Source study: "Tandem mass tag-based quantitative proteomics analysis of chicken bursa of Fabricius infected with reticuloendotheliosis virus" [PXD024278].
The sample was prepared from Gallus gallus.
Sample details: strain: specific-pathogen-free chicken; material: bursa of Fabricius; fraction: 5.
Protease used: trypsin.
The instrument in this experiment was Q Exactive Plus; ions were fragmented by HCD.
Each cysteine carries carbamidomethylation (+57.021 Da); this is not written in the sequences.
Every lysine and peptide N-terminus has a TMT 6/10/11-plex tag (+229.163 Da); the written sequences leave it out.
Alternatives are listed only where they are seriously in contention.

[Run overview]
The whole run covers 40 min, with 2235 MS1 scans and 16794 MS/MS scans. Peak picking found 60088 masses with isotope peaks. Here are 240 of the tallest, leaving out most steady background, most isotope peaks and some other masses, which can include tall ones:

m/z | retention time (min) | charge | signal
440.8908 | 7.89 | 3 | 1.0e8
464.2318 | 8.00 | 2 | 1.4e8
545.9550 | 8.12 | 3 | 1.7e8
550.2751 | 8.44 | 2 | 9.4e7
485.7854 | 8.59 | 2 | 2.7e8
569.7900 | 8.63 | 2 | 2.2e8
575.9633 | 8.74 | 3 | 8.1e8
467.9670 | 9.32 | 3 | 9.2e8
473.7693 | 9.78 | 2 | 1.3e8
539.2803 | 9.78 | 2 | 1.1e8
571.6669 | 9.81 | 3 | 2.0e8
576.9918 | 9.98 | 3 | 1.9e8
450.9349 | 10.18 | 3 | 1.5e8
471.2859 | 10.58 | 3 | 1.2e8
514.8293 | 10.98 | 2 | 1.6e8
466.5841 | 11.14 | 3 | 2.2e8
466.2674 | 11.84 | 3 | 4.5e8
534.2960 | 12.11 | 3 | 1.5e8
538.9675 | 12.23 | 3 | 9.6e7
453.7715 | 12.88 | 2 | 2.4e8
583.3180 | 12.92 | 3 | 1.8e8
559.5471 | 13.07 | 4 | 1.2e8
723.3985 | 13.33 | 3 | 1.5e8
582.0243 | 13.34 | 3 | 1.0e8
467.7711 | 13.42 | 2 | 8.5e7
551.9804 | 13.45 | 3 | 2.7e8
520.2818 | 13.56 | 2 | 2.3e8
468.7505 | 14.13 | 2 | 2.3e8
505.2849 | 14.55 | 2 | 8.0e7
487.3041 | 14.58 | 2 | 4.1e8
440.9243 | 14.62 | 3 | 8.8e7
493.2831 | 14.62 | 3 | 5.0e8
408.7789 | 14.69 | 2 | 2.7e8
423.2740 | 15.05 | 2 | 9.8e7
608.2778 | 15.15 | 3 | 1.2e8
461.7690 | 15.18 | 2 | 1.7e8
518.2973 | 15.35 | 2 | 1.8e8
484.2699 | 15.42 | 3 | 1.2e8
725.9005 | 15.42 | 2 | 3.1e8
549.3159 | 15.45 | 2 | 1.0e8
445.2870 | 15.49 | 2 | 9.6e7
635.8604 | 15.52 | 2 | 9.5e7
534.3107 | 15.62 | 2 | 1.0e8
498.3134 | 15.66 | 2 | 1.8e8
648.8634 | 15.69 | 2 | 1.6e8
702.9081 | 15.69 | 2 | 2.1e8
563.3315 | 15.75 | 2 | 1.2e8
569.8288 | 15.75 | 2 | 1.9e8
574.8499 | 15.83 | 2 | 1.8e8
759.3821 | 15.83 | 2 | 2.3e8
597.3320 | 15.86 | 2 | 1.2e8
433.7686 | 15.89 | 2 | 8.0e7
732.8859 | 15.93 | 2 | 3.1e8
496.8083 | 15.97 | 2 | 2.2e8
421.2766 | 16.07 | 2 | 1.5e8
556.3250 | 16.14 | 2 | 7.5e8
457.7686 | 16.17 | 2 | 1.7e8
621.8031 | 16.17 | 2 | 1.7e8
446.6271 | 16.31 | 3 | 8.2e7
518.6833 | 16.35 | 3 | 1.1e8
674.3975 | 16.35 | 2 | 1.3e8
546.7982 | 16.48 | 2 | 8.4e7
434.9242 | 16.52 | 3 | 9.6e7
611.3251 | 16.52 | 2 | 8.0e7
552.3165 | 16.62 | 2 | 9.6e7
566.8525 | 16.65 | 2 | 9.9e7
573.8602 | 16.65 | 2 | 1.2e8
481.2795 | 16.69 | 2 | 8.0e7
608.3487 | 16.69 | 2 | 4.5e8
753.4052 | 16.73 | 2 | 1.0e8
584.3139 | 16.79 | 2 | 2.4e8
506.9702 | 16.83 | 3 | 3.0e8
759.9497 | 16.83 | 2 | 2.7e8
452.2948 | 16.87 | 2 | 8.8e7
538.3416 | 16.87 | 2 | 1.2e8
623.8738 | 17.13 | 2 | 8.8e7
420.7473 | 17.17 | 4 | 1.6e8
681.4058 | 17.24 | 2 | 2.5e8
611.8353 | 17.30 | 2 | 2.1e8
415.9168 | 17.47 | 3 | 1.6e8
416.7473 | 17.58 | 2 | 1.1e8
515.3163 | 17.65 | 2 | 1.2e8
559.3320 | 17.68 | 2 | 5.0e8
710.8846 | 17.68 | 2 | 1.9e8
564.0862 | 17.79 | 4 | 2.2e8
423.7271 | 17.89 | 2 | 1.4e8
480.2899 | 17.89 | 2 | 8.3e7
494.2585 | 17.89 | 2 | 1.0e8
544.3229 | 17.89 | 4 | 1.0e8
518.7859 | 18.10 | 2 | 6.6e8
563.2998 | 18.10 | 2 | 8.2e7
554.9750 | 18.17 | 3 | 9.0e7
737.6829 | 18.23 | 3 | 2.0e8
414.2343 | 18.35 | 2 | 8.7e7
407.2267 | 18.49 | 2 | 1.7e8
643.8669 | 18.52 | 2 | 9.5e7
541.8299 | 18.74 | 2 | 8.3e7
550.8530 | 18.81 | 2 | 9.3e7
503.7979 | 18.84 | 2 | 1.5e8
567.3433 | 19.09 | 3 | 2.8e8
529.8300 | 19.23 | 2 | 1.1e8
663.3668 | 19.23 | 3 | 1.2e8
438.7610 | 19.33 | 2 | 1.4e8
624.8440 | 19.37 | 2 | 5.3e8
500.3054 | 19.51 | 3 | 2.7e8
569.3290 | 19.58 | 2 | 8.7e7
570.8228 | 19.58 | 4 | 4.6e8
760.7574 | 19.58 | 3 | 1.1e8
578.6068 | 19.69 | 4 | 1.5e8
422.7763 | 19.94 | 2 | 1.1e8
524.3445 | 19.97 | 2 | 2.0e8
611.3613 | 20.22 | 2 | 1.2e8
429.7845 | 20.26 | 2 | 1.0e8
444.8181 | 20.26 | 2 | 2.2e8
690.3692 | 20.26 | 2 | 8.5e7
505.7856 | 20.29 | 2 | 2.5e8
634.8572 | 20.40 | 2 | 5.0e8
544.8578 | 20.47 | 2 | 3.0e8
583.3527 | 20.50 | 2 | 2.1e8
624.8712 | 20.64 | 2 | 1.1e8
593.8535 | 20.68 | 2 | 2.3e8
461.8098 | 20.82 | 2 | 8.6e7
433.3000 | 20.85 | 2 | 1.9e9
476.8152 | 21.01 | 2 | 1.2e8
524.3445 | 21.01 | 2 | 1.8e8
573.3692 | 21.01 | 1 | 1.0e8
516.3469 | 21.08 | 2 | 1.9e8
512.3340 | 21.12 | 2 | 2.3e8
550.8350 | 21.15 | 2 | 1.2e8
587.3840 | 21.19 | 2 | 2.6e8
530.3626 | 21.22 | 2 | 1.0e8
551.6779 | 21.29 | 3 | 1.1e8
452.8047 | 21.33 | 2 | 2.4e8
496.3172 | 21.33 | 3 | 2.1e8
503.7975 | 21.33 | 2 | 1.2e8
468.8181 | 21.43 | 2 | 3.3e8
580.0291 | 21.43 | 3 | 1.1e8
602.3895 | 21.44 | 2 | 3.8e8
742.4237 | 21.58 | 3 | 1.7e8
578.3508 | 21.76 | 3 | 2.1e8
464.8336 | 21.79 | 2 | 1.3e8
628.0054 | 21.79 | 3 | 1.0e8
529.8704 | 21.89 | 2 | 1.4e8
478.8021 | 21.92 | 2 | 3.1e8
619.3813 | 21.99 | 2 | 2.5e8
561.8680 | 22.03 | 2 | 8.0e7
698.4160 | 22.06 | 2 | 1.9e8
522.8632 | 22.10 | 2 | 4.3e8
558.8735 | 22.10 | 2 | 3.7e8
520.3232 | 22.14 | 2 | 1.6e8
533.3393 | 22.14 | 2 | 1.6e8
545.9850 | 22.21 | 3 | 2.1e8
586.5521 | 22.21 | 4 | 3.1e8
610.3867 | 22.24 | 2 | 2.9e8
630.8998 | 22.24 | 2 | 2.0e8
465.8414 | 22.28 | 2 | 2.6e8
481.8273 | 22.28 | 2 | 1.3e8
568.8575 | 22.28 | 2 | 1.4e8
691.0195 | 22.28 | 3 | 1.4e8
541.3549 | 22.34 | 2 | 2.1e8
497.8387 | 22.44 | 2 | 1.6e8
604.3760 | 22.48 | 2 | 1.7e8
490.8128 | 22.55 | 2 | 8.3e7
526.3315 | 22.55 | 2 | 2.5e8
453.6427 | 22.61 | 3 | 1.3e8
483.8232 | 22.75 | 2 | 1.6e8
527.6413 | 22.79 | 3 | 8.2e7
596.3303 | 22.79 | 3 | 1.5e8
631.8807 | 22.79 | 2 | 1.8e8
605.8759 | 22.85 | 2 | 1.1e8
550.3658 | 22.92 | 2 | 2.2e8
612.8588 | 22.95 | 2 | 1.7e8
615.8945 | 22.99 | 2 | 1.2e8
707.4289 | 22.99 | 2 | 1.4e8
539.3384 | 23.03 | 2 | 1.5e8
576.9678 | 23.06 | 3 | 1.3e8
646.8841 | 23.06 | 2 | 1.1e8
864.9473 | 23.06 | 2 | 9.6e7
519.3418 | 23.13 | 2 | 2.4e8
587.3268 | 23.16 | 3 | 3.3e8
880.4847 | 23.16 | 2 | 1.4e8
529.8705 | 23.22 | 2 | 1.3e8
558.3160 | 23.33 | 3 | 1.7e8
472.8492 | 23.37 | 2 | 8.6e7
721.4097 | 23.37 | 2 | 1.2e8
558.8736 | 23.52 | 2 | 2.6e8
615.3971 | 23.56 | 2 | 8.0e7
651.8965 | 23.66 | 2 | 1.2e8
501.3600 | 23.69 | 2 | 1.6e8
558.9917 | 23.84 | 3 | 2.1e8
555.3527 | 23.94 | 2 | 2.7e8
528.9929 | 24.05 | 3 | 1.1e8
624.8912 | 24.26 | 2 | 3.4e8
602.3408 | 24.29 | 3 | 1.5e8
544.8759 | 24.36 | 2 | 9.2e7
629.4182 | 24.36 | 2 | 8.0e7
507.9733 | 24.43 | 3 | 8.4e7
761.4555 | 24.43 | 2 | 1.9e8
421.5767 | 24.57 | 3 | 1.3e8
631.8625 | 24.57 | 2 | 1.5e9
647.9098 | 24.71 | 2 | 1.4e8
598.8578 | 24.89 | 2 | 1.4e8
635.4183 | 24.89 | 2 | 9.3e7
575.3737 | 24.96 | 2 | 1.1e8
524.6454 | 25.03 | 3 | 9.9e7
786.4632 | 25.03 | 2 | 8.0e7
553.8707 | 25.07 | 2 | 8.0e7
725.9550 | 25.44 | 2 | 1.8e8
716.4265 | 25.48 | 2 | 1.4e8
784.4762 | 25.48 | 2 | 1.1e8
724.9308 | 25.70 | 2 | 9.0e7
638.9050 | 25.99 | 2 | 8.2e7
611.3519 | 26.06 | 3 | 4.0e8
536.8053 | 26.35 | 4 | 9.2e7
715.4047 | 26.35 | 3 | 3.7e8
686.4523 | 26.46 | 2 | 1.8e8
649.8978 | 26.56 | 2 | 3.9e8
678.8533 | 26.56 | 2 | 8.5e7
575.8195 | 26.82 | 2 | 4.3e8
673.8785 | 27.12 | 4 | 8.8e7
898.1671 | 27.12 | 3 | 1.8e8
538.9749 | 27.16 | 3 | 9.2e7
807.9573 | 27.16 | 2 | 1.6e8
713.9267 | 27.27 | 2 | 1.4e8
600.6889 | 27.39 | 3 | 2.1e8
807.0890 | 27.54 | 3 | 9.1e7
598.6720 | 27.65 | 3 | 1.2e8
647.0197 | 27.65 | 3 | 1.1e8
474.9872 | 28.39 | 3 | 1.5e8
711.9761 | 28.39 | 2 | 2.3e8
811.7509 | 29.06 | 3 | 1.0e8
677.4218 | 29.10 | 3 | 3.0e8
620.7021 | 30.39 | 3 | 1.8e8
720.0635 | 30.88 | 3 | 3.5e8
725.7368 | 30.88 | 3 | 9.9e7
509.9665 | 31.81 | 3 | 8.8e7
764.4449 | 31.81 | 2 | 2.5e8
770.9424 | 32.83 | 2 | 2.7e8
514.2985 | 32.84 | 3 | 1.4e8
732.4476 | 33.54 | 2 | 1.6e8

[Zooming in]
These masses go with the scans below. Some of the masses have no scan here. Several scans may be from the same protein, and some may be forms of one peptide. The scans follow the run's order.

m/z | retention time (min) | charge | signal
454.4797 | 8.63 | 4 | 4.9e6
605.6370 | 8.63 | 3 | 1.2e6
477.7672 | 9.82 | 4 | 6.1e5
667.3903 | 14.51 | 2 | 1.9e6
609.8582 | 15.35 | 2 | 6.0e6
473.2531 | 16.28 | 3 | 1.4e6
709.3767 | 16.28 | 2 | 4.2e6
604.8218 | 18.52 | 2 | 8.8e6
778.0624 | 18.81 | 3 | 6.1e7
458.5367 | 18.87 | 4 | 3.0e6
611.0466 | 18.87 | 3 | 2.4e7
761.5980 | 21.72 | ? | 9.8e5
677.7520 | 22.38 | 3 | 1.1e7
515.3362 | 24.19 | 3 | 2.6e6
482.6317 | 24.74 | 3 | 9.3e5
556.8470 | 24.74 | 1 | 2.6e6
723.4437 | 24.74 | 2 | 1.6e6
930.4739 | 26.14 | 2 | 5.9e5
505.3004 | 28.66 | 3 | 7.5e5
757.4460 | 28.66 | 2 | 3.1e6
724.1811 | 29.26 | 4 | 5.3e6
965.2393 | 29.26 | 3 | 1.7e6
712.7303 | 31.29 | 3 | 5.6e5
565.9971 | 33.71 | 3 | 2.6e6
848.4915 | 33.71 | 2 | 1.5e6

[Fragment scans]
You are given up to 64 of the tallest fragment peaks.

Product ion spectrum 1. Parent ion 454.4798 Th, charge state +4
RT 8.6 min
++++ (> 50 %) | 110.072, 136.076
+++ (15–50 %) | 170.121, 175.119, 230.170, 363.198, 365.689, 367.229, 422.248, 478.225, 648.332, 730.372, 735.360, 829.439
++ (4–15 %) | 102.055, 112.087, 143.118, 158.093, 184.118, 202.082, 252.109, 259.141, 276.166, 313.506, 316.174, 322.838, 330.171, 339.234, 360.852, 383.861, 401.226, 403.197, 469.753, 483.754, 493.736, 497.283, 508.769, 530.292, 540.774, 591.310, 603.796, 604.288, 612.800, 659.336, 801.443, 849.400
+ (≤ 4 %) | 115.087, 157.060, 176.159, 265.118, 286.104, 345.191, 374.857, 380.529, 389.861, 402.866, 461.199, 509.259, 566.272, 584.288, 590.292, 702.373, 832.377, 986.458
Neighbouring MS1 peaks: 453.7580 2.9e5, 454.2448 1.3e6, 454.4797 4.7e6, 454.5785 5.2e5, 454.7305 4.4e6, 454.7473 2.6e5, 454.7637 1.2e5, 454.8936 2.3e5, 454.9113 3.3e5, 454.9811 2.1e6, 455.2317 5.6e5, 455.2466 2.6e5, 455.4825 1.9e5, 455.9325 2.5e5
Likeliest peptide: HYEAVHNSGIDSTR
Confidence in the match: 0.99
Source protein: Early endosome antigen 1 (EEA1, A0A8V0YKN1)
Fragment assignments: {"102.055": "Imm-E", "110.072": "Imm-H", "112.087": "Imm-R-NH3", "136.076": "Imm-Y", "158.093": "y1-NH3", "175.119": "y1", "184.118": "b1 2+", "202.082": "internal-NS", "230.170": "whole tag", "252.109": "internal-HN", "259.141": "y2-NH3", "276.166": "y2", "322.838": "b6 3+", "330.171": "b3 2+", "339.234": "a1", "345.191": "y3-H2O", "360.852": "b7 3+", "363.198": "y3", "365.689": "b4 2+", "367.229": "b1", "389.861": "b8 3+", "461.199": "y4-NH3", "478.225": "y4", "483.754": "b6 2+", "493.736": "y9 2+", "530.292": "b2", "540.774": "b7 2+", "584.288": "b8 2+", "591.310": "y5", "603.796": "b9-H2O 2+", "604.288": "b9-NH3 2+", "612.800": "b9 2+", "648.332": "y6", "659.336": "b3", "702.373": "a4", "730.372": "b4", "735.360": "y7", "801.443": "a5", "829.439": "b5", "832.377": "y8-NH3", "849.400": "y8", "986.458": "y9"}

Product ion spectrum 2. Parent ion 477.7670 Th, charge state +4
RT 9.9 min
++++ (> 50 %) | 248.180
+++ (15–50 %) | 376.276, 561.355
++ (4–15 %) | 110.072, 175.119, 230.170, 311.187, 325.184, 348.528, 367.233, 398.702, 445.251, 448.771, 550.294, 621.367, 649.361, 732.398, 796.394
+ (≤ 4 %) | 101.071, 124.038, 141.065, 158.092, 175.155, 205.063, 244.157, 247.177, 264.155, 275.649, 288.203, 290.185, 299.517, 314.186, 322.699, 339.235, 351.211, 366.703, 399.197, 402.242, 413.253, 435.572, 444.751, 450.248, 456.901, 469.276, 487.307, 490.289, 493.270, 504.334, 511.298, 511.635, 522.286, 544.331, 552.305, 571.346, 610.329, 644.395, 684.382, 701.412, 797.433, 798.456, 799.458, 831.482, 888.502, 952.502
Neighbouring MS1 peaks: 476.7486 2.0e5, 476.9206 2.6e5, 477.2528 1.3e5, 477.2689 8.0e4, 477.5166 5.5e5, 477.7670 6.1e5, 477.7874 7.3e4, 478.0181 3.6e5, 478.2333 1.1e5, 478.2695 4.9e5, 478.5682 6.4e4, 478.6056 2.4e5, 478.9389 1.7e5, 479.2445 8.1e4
Likeliest peptide: no peptide assigned

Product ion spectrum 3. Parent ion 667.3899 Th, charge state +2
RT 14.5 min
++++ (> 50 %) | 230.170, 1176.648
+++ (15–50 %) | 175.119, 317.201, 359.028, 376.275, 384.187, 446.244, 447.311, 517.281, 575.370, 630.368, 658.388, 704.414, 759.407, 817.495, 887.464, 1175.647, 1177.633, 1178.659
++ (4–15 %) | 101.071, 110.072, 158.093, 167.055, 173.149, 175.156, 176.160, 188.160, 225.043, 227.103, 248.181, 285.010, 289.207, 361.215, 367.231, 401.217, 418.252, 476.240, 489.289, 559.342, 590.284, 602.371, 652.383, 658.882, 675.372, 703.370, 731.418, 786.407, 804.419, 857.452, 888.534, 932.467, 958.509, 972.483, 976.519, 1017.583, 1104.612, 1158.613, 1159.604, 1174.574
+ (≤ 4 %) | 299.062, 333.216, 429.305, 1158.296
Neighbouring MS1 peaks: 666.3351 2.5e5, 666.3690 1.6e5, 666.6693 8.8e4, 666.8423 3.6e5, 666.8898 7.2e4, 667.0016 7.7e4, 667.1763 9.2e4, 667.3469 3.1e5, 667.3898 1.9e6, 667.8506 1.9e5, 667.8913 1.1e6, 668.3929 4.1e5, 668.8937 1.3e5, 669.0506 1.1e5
Likeliest peptide: SEALEQAK
Confidence in the match: 0.99
Source protein: Early endosome antigen 1 (EEA1, A0A8V0YKN1)
Fragment assignments: {"101.071": "Imm-Q", "230.170": "whole tag", "289.207": "a1", "317.201": "b1", "376.275": "y1", "418.252": "a2", "429.305": "y2-H2O", "446.244": "b2", "447.311": "y2", "489.289": "a3", "517.281": "b3", "575.370": "y3", "602.371": "a4", "630.368": "b4", "658.388": "precursor-H2O 2+", "658.882": "precursor-NH3 2+", "704.414": "y4", "731.418": "a5", "759.407": "b5", "817.495": "y5", "887.464": "b6", "888.534": "y6", "958.509": "b7", "1017.583": "y7"}

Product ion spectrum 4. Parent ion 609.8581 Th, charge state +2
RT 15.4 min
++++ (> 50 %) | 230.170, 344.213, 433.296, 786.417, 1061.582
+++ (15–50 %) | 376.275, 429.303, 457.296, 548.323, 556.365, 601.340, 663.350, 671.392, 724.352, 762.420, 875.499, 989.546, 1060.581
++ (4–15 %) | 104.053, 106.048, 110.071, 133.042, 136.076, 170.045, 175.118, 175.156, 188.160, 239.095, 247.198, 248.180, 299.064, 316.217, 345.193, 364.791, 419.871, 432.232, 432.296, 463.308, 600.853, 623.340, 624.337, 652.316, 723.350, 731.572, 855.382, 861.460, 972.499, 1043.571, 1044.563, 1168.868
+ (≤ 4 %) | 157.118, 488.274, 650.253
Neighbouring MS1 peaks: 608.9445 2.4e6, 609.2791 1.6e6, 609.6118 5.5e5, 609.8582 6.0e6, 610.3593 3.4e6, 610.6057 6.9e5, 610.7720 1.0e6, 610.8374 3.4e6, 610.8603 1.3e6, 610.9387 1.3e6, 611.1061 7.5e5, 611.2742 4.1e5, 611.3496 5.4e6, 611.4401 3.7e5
Likeliest peptide: NIVDDGK
Confidence in the match: 0.99
Source protein: tRNA (adenine(58)-N(1))-methyltransferase non-catalytic subunit TRM6 (TRMT6, A0A8V0Z2L3)
Fragment assignments: {"230.170": "whole tag", "316.217": "a1", "344.213": "b1", "376.275": "y1", "429.303": "a2", "433.296": "y2", "457.296": "b2", "548.323": "y3", "556.365": "b3", "600.853": "precursor-H2O 2+", "601.340": "precursor-NH3 2+", "663.350": "y4", "671.392": "b4", "762.420": "y5", "786.417": "b5", "875.499": "y6"}

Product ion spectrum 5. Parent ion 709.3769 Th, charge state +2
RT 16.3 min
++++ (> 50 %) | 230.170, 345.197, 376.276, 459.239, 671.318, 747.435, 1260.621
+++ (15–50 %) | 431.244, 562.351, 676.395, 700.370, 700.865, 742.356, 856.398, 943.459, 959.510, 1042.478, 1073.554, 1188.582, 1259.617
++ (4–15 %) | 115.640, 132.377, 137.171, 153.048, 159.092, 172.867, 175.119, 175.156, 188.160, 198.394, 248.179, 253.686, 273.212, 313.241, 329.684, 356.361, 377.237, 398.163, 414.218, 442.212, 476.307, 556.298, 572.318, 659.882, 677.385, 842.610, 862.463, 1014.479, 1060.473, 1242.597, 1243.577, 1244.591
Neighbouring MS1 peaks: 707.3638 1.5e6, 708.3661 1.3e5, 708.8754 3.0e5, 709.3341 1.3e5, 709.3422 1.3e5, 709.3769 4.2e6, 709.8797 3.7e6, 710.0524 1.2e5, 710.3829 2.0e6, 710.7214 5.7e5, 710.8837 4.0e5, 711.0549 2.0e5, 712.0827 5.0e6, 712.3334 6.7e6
Likeliest peptide: DNPDANWK
Confidence in the match: 0.99
Source protein: DnaJ heat shock protein family (Hsp40) member C13 (DNAJC13, A0A8V0ZEQ5)
Fragment assignments: {"159.092": "Imm-W", "230.170": "whole tag", "345.197": "b1", "376.276": "y1", "398.163": "internal-NPDA", "431.244": "a2", "442.212": "b2-NH3", "459.239": "b2", "556.298": "b3", "562.351": "y2", "671.318": "b4", "676.395": "y3", "700.370": "precursor-H2O 2+", "700.865": "precursor-NH3 2+", "742.356": "b5", "747.435": "y4", "856.398": "b6", "862.463": "y5", "959.510": "y6", "1014.479": "a7", "1042.478": "b7", "1073.554": "y7"}

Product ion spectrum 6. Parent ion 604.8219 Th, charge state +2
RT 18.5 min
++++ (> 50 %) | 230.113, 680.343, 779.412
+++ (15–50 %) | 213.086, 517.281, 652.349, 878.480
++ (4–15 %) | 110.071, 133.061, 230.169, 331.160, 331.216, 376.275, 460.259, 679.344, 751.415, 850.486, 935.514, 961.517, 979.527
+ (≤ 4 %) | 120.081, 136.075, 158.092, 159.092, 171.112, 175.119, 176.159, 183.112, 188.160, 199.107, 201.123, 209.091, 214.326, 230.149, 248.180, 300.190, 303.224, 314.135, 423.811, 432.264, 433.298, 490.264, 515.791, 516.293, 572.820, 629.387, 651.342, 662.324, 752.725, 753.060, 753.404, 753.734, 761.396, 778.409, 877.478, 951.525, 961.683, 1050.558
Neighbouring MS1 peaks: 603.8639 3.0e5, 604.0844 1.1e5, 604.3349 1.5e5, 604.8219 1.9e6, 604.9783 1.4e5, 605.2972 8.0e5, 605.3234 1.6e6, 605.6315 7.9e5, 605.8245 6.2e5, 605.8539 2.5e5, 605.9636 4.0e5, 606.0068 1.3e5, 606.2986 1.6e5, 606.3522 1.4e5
Likeliest peptide: TEGYVVTPN
Confidence in the match: 0.99
Source protein: Glutamine--tRNA ligase (RCJMB04_22h1, Q5F3C0)
Fragment assignments: {"133.061": "y1", "136.075": "Imm-Y", "171.112": "internal-TP-CO", "183.112": "internal-VT-H2O", "199.107": "internal-TP", "201.123": "internal-VT", "213.086": "y2-NH3", "230.113": "y2", "230.169": "whole tag", "300.190": "internal-VVT", "303.224": "a1", "314.135": "y3-NH3", "331.160": "y3", "331.216": "b1", "432.264": "a2", "460.259": "b2", "517.281": "b3", "652.349": "a4", "680.343": "b4", "751.415": "a5", "761.396": "b5-H2O", "779.412": "b5", "850.486": "a6", "878.480": "b6", "961.517": "b7-H2O", "979.527": "b7"}

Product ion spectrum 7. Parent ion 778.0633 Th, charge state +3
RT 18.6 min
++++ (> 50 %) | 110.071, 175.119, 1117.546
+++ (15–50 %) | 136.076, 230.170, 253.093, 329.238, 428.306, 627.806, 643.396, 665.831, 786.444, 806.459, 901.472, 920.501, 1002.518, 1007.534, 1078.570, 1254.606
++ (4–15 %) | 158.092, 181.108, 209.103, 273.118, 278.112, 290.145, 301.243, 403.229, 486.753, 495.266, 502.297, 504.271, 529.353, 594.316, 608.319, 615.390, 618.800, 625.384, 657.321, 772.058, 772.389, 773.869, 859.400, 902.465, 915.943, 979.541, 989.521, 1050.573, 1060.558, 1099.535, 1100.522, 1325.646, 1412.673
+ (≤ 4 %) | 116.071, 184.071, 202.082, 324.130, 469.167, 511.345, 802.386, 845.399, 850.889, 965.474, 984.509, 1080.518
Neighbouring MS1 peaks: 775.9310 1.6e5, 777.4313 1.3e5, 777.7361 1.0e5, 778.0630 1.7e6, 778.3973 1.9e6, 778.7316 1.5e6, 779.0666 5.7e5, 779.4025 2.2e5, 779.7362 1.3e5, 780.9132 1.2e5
Likeliest peptide: none found

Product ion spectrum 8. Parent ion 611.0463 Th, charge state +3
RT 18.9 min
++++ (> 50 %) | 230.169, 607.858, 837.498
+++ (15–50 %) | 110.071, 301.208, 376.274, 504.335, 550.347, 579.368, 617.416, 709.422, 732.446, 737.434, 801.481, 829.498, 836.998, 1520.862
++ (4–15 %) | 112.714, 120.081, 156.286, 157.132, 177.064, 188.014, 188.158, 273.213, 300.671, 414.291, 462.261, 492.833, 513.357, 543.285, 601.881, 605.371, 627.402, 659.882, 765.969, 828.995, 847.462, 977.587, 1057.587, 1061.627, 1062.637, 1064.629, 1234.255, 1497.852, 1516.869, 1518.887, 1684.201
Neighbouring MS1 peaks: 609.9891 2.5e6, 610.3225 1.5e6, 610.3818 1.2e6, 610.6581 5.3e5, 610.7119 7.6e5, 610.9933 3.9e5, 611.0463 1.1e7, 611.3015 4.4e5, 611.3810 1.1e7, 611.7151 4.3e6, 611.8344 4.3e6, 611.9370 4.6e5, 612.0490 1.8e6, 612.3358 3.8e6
Likeliest peptide: ALVNKDDIQK
Confidence in the match: 0.99
Source protein: Nonmuscle myosin heavy chain (Q02015)
Fragment assignments: {"230.169": "whole tag", "273.213": "a1", "301.208": "b1", "376.274": "y1", "414.291": "b2", "492.833": "b5 2+", "504.335": "y2", "513.357": "b3", "550.347": "b6 2+", "605.371": "precursor-NH3 3+", "607.858": "b7 2+", "617.416": "y3", "627.402": "b4", "659.882": "y7 2+", "709.422": "y8 2+", "732.446": "y4", "765.969": "y9 2+", "847.462": "y5"}

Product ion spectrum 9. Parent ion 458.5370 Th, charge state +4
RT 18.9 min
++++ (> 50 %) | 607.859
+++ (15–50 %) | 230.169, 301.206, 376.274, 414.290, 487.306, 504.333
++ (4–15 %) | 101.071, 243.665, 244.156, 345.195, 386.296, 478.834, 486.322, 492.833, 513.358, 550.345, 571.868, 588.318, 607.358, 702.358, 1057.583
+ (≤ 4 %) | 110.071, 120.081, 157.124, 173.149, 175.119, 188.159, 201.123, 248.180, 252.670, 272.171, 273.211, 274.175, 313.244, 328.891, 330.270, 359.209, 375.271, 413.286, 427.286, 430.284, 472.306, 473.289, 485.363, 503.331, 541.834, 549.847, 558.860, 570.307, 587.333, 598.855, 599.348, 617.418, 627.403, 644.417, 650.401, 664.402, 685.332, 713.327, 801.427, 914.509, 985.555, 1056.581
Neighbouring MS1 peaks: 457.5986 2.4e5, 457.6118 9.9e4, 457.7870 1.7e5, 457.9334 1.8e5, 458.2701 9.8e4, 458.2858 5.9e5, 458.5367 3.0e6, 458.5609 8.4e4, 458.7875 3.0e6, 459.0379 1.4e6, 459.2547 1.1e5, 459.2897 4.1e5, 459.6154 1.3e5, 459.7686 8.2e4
Same neutral mass as scan 8, at another charge and at about the same time. The peaks in common include that scan's b3, b4, b5 2+, b6 2+, b7 2+, y1, y2 and y3.
Likeliest peptide: ALVNKDDIQK
Confidence in the match: 0.99
Source protein: Nonmuscle myosin heavy chain (Q02015)
Fragment assignments: {"101.071": "Imm-Q", "230.169": "whole tag", "244.156": "y2-NH3 2+", "252.670": "y2 2+", "273.211": "a1", "301.206": "b1", "376.274": "y1", "386.296": "a2", "414.290": "b2", "472.306": "internal-NK", "473.289": "y8 3+", "485.363": "a3", "486.322": "y2-H2O", "487.306": "y2-NH3", "492.833": "b5 2+", "504.333": "y2", "513.358": "b3", "541.834": "b6-NH3 2+", "550.345": "b6 2+", "587.333": "internal-NKD", "588.318": "internal-KDD", "598.855": "b7-H2O 2+", "599.348": "b7-NH3 2+", "607.859": "b7 2+", "617.418": "y3", "627.403": "b4", "664.402": "b8 2+", "702.358": "internal-NKDD"}

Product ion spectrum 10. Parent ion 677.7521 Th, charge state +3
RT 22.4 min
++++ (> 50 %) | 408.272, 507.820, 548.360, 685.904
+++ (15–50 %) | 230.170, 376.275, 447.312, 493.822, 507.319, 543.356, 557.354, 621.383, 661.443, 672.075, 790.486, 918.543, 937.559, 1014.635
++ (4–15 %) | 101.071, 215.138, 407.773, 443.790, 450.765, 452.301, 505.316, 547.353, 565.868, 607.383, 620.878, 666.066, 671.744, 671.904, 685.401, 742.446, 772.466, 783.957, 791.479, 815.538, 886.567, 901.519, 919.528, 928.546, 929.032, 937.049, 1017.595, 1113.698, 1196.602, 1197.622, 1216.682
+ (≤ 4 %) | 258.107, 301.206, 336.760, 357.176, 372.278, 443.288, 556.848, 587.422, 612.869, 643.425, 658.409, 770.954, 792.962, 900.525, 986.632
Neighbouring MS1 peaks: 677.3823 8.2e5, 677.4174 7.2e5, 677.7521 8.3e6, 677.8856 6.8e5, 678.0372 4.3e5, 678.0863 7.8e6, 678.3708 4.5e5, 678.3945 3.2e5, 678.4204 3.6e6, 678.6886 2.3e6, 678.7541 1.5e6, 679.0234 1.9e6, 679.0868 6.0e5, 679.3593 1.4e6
Likeliest peptide: KLDAQVQELTAK
Confidence in the match: 0.99
Source protein: Nonmuscle myosin heavy chain (Q02015)
Fragment assignments: {"101.071": "Imm-Q", "215.138": "internal-LT", "230.170": "whole tag", "258.107": "internal-QE", "357.176": "internal-VQE", "376.275": "y1", "408.272": "b3 2+", "443.790": "b4 2+", "447.312": "y2", "450.765": "y6-H2O 2+", "507.820": "b5 2+", "548.360": "y3", "557.354": "b6 2+", "587.422": "b1", "612.869": "b7-NH3 2+", "621.383": "b7 2+", "661.443": "y4", "671.744": "precursor-H2O 3+", "672.075": "precursor-NH3 3+", "685.904": "b8 2+", "742.446": "b9 2+", "783.957": "b10-H2O 2+", "790.486": "y5", "792.962": "b10 2+", "815.538": "b3", "886.567": "b4", "900.525": "y6-H2O", "901.519": "y6-NH3", "918.543": "y6", "986.632": "a5", "1014.635": "b5", "1113.698": "b6"}

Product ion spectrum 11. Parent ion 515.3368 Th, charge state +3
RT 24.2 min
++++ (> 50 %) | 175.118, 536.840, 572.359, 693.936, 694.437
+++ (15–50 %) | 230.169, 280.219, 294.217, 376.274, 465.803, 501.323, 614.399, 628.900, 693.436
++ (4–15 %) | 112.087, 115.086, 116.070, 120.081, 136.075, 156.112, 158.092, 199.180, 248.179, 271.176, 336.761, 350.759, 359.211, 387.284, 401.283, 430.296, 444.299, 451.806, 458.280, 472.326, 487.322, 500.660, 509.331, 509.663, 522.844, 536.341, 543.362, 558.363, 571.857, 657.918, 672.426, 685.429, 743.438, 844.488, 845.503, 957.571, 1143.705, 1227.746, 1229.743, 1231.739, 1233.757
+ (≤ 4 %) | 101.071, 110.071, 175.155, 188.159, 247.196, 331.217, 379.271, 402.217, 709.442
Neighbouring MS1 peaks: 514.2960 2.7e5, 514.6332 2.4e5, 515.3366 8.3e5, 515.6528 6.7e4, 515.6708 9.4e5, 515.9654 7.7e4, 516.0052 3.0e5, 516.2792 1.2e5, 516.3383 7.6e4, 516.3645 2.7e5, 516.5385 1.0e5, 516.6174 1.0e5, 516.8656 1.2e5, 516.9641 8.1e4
Likeliest peptide: KLTEAAALLR
Confidence in the match: 0.99
Source protein: tRNA (adenine(58)-N(1))-methyltransferase non-catalytic subunit TRM6 (TRMT6, A0A8V0Z2L3)
Fragment assignments: {"112.087": "Imm-R-NH3", "158.092": "y1-NH3", "175.118": "y1", "230.169": "whole tag", "271.176": "y2-NH3", "294.217": "b1 2+", "350.759": "b2 2+", "401.283": "y3", "465.803": "b4 2+", "472.326": "y4", "501.323": "b5 2+", "509.331": "precursor-H2O 3+", "509.663": "precursor-NH3 3+", "536.840": "b6 2+", "543.362": "y5", "572.359": "b7 2+", "614.399": "y6", "628.900": "b8 2+", "743.438": "y7", "844.488": "y8", "957.571": "y9", "1143.705": "b7"}

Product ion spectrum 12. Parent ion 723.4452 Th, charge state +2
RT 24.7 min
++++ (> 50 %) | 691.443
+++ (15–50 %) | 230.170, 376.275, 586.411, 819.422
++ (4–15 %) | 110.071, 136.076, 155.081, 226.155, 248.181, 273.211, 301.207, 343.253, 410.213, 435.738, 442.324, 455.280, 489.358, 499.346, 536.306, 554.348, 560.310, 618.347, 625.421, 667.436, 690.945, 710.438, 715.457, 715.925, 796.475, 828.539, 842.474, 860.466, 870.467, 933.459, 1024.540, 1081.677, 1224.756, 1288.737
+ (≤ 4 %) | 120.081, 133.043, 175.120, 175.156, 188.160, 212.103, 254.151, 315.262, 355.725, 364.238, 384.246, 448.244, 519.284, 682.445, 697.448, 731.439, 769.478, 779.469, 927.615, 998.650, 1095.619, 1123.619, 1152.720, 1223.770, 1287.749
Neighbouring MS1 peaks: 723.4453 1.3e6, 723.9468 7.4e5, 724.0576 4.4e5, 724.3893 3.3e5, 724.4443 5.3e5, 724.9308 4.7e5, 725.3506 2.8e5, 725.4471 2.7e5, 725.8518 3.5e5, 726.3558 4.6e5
Likeliest peptide: AM[+15.9949]AVLEPLK
Confidence in the match: 0.99
Source protein: Glutamine--tRNA ligase (RCJMB04_22h1, Q5F3C0)
Fragment assignments: {"230.170": "whole tag", "273.211": "a1", "301.207": "b1", "376.275": "y1", "384.246": "b2-CH4SO", "448.244": "b2", "455.280": "b3-CH4SO", "489.358": "y2", "519.284": "b3", "554.348": "b4-CH4SO", "586.411": "y3", "618.347": "b4", "667.436": "b5-CH4SO", "691.443": "precursor-CH4SO 2+", "697.448": "y4-H2O", "715.457": "y4", "731.439": "b5", "796.475": "b6-CH4SO", "828.539": "y5", "842.474": "b6-H2O", "860.466": "b6", "927.615": "y6", "998.650": "y7", "1081.677": "y8-CH4SO"}

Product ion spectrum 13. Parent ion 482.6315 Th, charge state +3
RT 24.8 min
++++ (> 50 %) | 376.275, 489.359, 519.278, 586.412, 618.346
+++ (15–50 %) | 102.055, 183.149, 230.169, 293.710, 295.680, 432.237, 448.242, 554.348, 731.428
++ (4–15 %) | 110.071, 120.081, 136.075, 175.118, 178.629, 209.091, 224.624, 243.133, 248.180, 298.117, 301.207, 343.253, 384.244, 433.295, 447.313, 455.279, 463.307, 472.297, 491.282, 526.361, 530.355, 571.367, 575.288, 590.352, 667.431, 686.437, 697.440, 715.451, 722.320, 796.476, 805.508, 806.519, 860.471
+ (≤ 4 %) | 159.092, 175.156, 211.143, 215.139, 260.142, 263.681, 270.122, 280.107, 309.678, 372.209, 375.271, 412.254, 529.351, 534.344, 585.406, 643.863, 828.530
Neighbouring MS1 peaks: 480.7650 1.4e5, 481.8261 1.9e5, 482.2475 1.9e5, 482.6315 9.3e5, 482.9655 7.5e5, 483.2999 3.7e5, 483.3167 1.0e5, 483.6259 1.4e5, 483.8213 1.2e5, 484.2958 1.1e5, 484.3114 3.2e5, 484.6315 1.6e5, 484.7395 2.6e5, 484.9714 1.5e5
Same neutral mass as scan 12, in a different charge state and at about the same time. Shared peaks include scan 12's b4, b5, b6, y1, y2, y3, y4 and y5.
Likeliest peptide: AM[+15.9949]AVLEPLK
Confidence in the match: 0.99
Source protein: Glutamine--tRNA ligase (RCJMB04_22h1, Q5F3C0)
Fragment assignments: {"102.055": "Imm-E", "183.149": "internal-PL-CO", "211.143": "internal-PL", "215.139": "internal-LE-CO", "230.169": "whole tag", "243.133": "internal-LE", "293.710": "y3 2+", "301.207": "b1", "376.275": "y1", "384.244": "b2-CH4SO", "448.242": "b2", "455.279": "b3-CH4SO", "489.359": "y2", "491.282": "a3", "519.278": "b3", "554.348": "b4-CH4SO", "586.412": "y3", "590.352": "a4", "618.346": "b4", "667.431": "b5-CH4SO", "697.440": "y4-H2O", "715.451": "y4", "731.428": "b5", "796.476": "b6-CH4SO", "828.530": "y5", "860.471": "b6"}

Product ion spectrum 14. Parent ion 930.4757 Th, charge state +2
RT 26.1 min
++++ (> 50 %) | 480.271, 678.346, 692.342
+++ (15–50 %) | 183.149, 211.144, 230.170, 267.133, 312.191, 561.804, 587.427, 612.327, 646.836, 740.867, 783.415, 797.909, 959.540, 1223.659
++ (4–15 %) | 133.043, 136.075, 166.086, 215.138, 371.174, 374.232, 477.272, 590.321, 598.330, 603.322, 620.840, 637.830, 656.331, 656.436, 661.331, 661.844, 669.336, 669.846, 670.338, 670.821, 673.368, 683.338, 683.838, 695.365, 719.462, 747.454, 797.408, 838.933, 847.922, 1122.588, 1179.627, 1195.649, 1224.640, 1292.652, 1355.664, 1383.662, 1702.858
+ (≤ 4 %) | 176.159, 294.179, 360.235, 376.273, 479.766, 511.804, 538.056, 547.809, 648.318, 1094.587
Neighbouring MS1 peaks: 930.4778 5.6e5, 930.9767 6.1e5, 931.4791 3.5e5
Likeliest peptide: KCPDYTCPITF
Confidence in the match: 0.99
Source protein: Collagen alpha-1(VI) chain (COL6A1, P20785)
Fragment assignments: {"133.043": "Imm-C(cam)", "136.075": "Imm-Y", "166.086": "y1", "230.170": "whole tag", "267.133": "y2", "294.179": "internal-PIT-H2O", "312.191": "internal-PIT", "371.174": "internal-CPI", "477.272": "y4", "561.804": "b5 2+", "587.427": "b1", "603.322": "b6-H2O 2+", "612.327": "b6 2+", "683.338": "b7-H2O 2+", "683.838": "b7-NH3 2+", "692.342": "b7 2+", "719.462": "a2", "740.867": "b8 2+", "747.454": "b2", "797.408": "b9 2+", "797.909": "b9 2+ iso1", "838.933": "b10-H2O 2+", "847.922": "b10 2+", "959.540": "b4", "1122.588": "b5", "1195.649": "a6", "1223.659": "b6", "1383.662": "b7"}

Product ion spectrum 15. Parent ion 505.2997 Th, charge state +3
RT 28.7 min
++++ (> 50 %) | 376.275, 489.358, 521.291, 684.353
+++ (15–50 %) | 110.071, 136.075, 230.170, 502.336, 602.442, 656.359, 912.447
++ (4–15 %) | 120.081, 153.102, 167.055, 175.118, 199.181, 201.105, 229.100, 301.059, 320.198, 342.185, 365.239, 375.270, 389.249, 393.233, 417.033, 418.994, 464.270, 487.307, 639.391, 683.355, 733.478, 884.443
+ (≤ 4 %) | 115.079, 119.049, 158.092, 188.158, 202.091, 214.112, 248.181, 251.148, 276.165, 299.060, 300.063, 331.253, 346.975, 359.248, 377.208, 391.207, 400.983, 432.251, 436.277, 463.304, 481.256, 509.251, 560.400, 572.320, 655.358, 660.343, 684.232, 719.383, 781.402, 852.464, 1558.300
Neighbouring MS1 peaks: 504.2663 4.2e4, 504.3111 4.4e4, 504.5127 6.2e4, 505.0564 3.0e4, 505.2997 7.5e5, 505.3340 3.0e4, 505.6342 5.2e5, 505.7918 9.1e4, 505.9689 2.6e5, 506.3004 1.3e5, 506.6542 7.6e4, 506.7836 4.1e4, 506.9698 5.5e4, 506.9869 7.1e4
Likeliest peptide: YAGYPMLIK
Confidence in the match: 0.99
Source protein: DnaJ heat shock protein family (Hsp40) member C13 (DNAJC13, A0A8V0ZEQ5)
Fragment assignments: {"136.075": "Imm-Y", "201.105": "internal-PM-CO", "229.100": "internal-PM", "230.170": "whole tag", "342.185": "internal-PML", "359.248": "y1-NH3", "365.239": "a1", "376.275": "y1", "393.233": "b1", "436.277": "a2", "464.270": "b2", "489.358": "y2", "521.291": "b3", "602.442": "y3", "656.359": "a4", "684.353": "b4", "733.478": "y4", "781.402": "b5", "912.447": "b6"}

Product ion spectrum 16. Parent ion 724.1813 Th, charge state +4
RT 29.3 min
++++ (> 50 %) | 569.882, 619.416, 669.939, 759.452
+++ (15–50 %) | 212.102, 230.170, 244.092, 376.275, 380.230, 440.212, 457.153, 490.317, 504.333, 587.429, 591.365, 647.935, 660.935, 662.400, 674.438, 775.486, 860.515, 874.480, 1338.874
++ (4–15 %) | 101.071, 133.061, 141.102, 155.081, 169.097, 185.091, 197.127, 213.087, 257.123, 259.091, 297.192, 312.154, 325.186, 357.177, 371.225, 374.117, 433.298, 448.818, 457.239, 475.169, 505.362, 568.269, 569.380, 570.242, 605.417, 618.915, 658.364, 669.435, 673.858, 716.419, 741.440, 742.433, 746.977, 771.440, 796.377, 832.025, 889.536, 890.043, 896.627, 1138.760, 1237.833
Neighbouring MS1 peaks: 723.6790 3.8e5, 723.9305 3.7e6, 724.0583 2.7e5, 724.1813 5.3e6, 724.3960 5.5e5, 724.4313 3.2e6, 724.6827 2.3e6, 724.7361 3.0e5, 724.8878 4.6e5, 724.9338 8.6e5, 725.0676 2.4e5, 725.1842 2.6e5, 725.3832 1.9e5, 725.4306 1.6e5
Likeliest peptide: KPVILEVTPGGIDQIDPATNK isolated at M+1
Confidence in the match: 0.99
Source protein: DnaJ heat shock protein family (Hsp40) member C13 (DNAJC13, A0A8V0ZEQ5)
Fragment assignments: {"101.071": "Imm-Q", "141.102": "internal-PA-CO", "155.081": "internal-PG", "169.097": "internal-PA", "185.091": "internal-DP-CO", "197.127": "internal-PV", "212.102": "internal-PGG", "213.087": "internal-DP", "230.170": "whole tag", "244.092": "internal-DQ", "325.186": "internal-PGGI", "357.177": "internal-IDQ", "371.225": "y5-H2O 2+", "376.275": "y1", "380.230": "y5 2+", "440.212": "internal-PGGID", "448.818": "b4 2+", "490.317": "y2", "505.362": "b5 2+", "568.269": "internal-PGGIDQ", "569.882": "b6 2+", "587.429": "b1", "591.365": "y3", "619.416": "b7 2+", "660.935": "b8-H2O 2+", "662.400": "y4", "669.939": "b8 2+", "741.440": "y5-H2O", "742.433": "y5-NH3", "746.977": "b10 2+", "759.452": "y5", "775.486": "b11 2+", "832.025": "b12 2+", "874.480": "y6", "889.536": "b13 2+", "890.043": "b13 2+ iso1", "896.627": "b4", "1138.760": "b6", "1237.833": "b7", "1338.874": "b8"}

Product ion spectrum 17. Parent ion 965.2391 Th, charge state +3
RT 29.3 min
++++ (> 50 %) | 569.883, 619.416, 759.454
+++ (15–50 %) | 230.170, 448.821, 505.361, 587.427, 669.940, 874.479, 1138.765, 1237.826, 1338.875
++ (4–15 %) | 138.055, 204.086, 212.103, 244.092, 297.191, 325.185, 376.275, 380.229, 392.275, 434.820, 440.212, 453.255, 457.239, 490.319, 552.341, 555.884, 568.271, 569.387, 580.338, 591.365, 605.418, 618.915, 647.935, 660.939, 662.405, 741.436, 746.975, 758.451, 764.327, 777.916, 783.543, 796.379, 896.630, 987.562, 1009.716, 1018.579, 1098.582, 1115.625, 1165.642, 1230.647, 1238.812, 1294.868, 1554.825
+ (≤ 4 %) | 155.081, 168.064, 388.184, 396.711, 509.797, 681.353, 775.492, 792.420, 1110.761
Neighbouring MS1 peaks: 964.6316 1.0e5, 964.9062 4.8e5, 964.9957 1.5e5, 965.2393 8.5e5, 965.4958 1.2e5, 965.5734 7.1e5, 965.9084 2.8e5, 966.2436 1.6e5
Likeliest peptide: KPVILEVTPGGIDQIDPATNK isolated at M+1
Confidence in the match: 0.99
Source protein: DnaJ heat shock protein family (Hsp40) member C13 (DNAJC13, A0A8V0ZEQ5)
Fragment assignments: {"155.081": "internal-PG", "212.103": "internal-PGG", "230.170": "whole tag", "244.092": "internal-DQ", "325.185": "internal-PGGI", "376.275": "y1", "380.229": "y5 2+", "392.275": "b3 2+", "440.212": "internal-PGGID", "448.821": "b4 2+", "490.319": "y2", "505.361": "b5 2+", "552.341": "internal-PVILE", "568.271": "internal-PGGIDQ", "569.883": "b6 2+", "587.427": "b1", "591.365": "y3", "619.416": "b7 2+", "660.939": "b8-H2O 2+", "662.405": "y4", "669.940": "b8 2+", "741.436": "y5-H2O", "746.975": "b10 2+", "759.454": "y5", "775.492": "b11 2+", "777.916": "y13 2+", "783.543": "b3", "874.479": "y6", "896.630": "b4", "987.562": "y7", "1009.716": "b5", "1110.761": "a6", "1115.625": "y8", "1138.765": "b6", "1230.647": "y9", "1237.826": "b7", "1338.875": "b8", "1554.825": "y13"}

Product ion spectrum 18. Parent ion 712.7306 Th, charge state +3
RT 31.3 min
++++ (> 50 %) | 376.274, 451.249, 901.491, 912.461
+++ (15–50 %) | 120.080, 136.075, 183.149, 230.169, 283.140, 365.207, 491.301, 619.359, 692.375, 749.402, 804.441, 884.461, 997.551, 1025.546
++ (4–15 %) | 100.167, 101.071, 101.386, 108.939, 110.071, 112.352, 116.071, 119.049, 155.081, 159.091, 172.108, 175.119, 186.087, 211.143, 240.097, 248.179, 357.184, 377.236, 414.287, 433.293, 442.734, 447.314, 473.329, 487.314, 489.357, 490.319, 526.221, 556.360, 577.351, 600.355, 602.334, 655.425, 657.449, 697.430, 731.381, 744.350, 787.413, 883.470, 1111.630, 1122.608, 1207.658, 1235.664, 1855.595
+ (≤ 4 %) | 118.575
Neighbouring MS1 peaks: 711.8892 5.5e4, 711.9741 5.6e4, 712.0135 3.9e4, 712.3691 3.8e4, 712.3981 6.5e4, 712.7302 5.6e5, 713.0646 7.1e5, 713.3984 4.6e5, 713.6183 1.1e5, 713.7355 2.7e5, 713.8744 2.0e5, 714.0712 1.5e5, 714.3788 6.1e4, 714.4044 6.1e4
Likeliest peptide: FLSN[+0.9840]GYIPIPGQQDK
Confidence in the match: 0.99
Source protein: Nonmuscle myosin heavy chain (Q02015)
Fragment assignments: {"101.071": "Imm-Q", "120.080": "Imm-F", "136.075": "Imm-Y", "155.081": "internal-PG", "183.149": "internal-IP-CO", "186.087": "internal-GQ", "211.143": "internal-IP", "230.169": "whole tag", "283.140": "internal-PGQ", "365.207": "y4-H2O 2+", "376.274": "y1", "377.236": "b1", "442.734": "y6-NH3 2+", "451.249": "y6 2+", "490.319": "b2", "491.301": "y2", "526.221": "internal-PGQQD", "577.351": "b3", "602.334": "y3-NH3", "619.359": "y3", "692.375": "b4", "731.381": "b5-H2O", "749.402": "b5", "787.413": "y5-NH3", "804.441": "y5", "883.470": "y6-H2O", "884.461": "y6-NH3", "901.491": "y6", "912.461": "b6", "997.551": "y7-NH3", "1025.546": "b7", "1111.630": "y8", "1122.608": "b8", "1235.664": "b9"}

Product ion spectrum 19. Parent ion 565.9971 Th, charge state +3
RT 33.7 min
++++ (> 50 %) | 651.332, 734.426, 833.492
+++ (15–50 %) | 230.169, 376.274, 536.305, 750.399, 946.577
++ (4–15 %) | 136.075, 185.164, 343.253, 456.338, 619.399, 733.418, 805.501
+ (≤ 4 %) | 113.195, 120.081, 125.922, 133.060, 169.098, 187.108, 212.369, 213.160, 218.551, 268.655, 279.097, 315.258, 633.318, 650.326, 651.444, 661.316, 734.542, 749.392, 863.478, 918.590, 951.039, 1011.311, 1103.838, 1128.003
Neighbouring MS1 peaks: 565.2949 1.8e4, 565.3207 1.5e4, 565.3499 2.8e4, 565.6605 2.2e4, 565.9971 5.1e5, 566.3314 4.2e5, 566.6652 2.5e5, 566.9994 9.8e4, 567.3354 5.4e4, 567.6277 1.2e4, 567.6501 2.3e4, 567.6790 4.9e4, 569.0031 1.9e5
Likeliest peptide: LLYDVLVDCK
Confidence in the match: 0.99
Source protein: Eukaryotic translation initiation factor 3 subunit M (EIF3M, Q5ZJ64)
Fragment assignments: {"136.075": "Imm-Y", "185.164": "internal-VL-CO", "213.160": "internal-VL", "230.169": "whole tag", "268.655": "y2 2+", "279.097": "internal-YD", "315.258": "a1", "343.253": "b1", "376.274": "y1", "456.338": "b2", "536.305": "y2", "619.399": "b3", "633.318": "y3-H2O", "651.332": "y3", "734.426": "b4", "750.399": "y4", "805.501": "a5", "833.492": "b5", "863.478": "y5", "946.577": "b6"}

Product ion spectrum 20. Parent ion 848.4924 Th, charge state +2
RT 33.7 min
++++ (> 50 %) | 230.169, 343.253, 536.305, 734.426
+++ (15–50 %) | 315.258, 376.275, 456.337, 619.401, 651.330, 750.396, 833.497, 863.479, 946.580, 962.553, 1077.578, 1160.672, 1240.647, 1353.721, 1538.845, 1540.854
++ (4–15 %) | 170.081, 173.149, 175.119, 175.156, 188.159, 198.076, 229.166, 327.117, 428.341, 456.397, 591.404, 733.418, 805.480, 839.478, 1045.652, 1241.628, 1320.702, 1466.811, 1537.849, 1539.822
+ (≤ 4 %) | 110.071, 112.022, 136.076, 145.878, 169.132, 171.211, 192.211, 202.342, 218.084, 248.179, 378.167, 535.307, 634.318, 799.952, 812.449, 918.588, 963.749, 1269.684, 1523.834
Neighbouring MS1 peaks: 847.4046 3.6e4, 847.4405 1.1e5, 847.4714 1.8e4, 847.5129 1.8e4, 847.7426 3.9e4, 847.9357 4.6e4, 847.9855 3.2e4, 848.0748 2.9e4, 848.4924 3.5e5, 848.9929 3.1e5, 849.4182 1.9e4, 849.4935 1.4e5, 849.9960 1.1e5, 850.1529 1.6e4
The same neutral mass as scan 19, at another charge and at about the same time. Recurring here: that scan's b4, b5, b6, y1, y2, y3, y4 and y5.
Likeliest peptide: LLYDVLVDCK
Confidence in the match: 0.99
Source protein: Eukaryotic translation initiation factor 3 subunit M (EIF3M, Q5ZJ64)
Fragment assignments: {"136.076": "Imm-Y", "230.169": "whole tag", "315.258": "a1", "343.253": "b1", "376.275": "y1", "378.167": "internal-YDV", "428.341": "a2", "456.337": "b2", "536.305": "y2", "591.404": "a3", "619.401": "b3", "651.330": "y3", "734.426": "b4", "750.396": "y4", "833.497": "b5", "839.478": "precursor-H2O 2+", "863.479": "y5", "918.588": "a6", "946.580": "b6", "962.553": "y6", "1045.652": "b7", "1077.578": "y7", "1160.672": "b8", "1240.647": "y8", "1320.702": "b9", "1353.721": "y9"}

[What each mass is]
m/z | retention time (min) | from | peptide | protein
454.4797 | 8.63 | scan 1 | HYEAVHNSGIDSTR | EEA1
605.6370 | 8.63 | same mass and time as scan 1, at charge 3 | HYEAVHNSGIDSTR | EEA1
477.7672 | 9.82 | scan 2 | unknown | -
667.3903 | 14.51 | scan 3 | SEALEQAK | EEA1
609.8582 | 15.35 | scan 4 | NIVDDGK | TRMT6
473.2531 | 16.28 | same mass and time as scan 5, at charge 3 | DNPDANWK | DNAJC13
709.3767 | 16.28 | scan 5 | DNPDANWK | DNAJC13
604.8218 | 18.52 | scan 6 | TEGYVVTPN | Glutamine--tRNA ligase (Q5F3C0)
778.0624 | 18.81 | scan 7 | unknown | -
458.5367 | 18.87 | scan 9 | ALVNKDDIQK | Nonmuscle myosin heavy chain (Q02015)
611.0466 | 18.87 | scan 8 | ALVNKDDIQK | Nonmuscle myosin heavy chain (Q02015)
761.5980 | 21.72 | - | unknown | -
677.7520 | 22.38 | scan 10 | KLDAQVQELTAK | Nonmuscle myosin heavy chain (Q02015)
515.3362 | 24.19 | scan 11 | KLTEAAALLR | TRMT6
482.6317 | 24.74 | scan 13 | AM[+15.9949]AVLEPLK | Glutamine--tRNA ligase (Q5F3C0)
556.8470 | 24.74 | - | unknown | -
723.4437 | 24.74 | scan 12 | AM[+15.9949]AVLEPLK | Glutamine--tRNA ligase (Q5F3C0)
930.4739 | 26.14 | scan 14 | KCPDYTCPITF | COL6A1
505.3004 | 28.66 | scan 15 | YAGYPMLIK | DNAJC13
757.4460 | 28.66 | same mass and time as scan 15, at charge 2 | YAGYPMLIK | DNAJC13
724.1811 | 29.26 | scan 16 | KPVILEVTPGGIDQIDPATNK isolated at M+1 | DNAJC13
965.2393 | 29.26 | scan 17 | KPVILEVTPGGIDQIDPATNK isolated at M+1 | DNAJC13
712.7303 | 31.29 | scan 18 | FLSN[+0.9840]GYIPIPGQQDK | Nonmuscle myosin heavy chain (Q02015)
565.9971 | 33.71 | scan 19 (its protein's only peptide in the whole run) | LLYDVLVDCK | EIF3M (rests on one peptide)
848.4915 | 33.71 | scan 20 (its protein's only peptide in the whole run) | LLYDVLVDCK | EIF3M (rests on one peptide)

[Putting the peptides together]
- Scans 1 and 3: 2 peptides of Early endosome antigen 1 (EEA1, A0A8V0YKN1). These scans cover residues 100-113 and 831-838 of its 1450 residues.
- Scans 4 and 11: 2 peptides of tRNA (adenine(58)-N(1))-methyltransferase non-catalytic subunit TRM6 (TRMT6, A0A8V0Z2L3). These scans cover residues 87-93 and 349-358 of its 484 residues.
- Scans 5, 15, 16 and 17: 3 peptides of DnaJ heat shock protein family (Hsp40) member C13 (DNAJC13, A0A8V0ZEQ5). These scans cover residues 143-163, 1409-1417 and 1972-1979 of its 2257 residues.
- Scans 6, 12 and 13: 2 peptides of Glutamine--tRNA ligase (RCJMB04_22h1, Q5F3C0). These scans cover residues 245-253 and 573-581 of its 780 residues.
- Scans 8, 9, 10 and 18: 3 peptides of Nonmuscle myosin heavy chain (Q02015). These scans cover residues 69-78, 309-323 and 1277-1288 of its 1997 residues.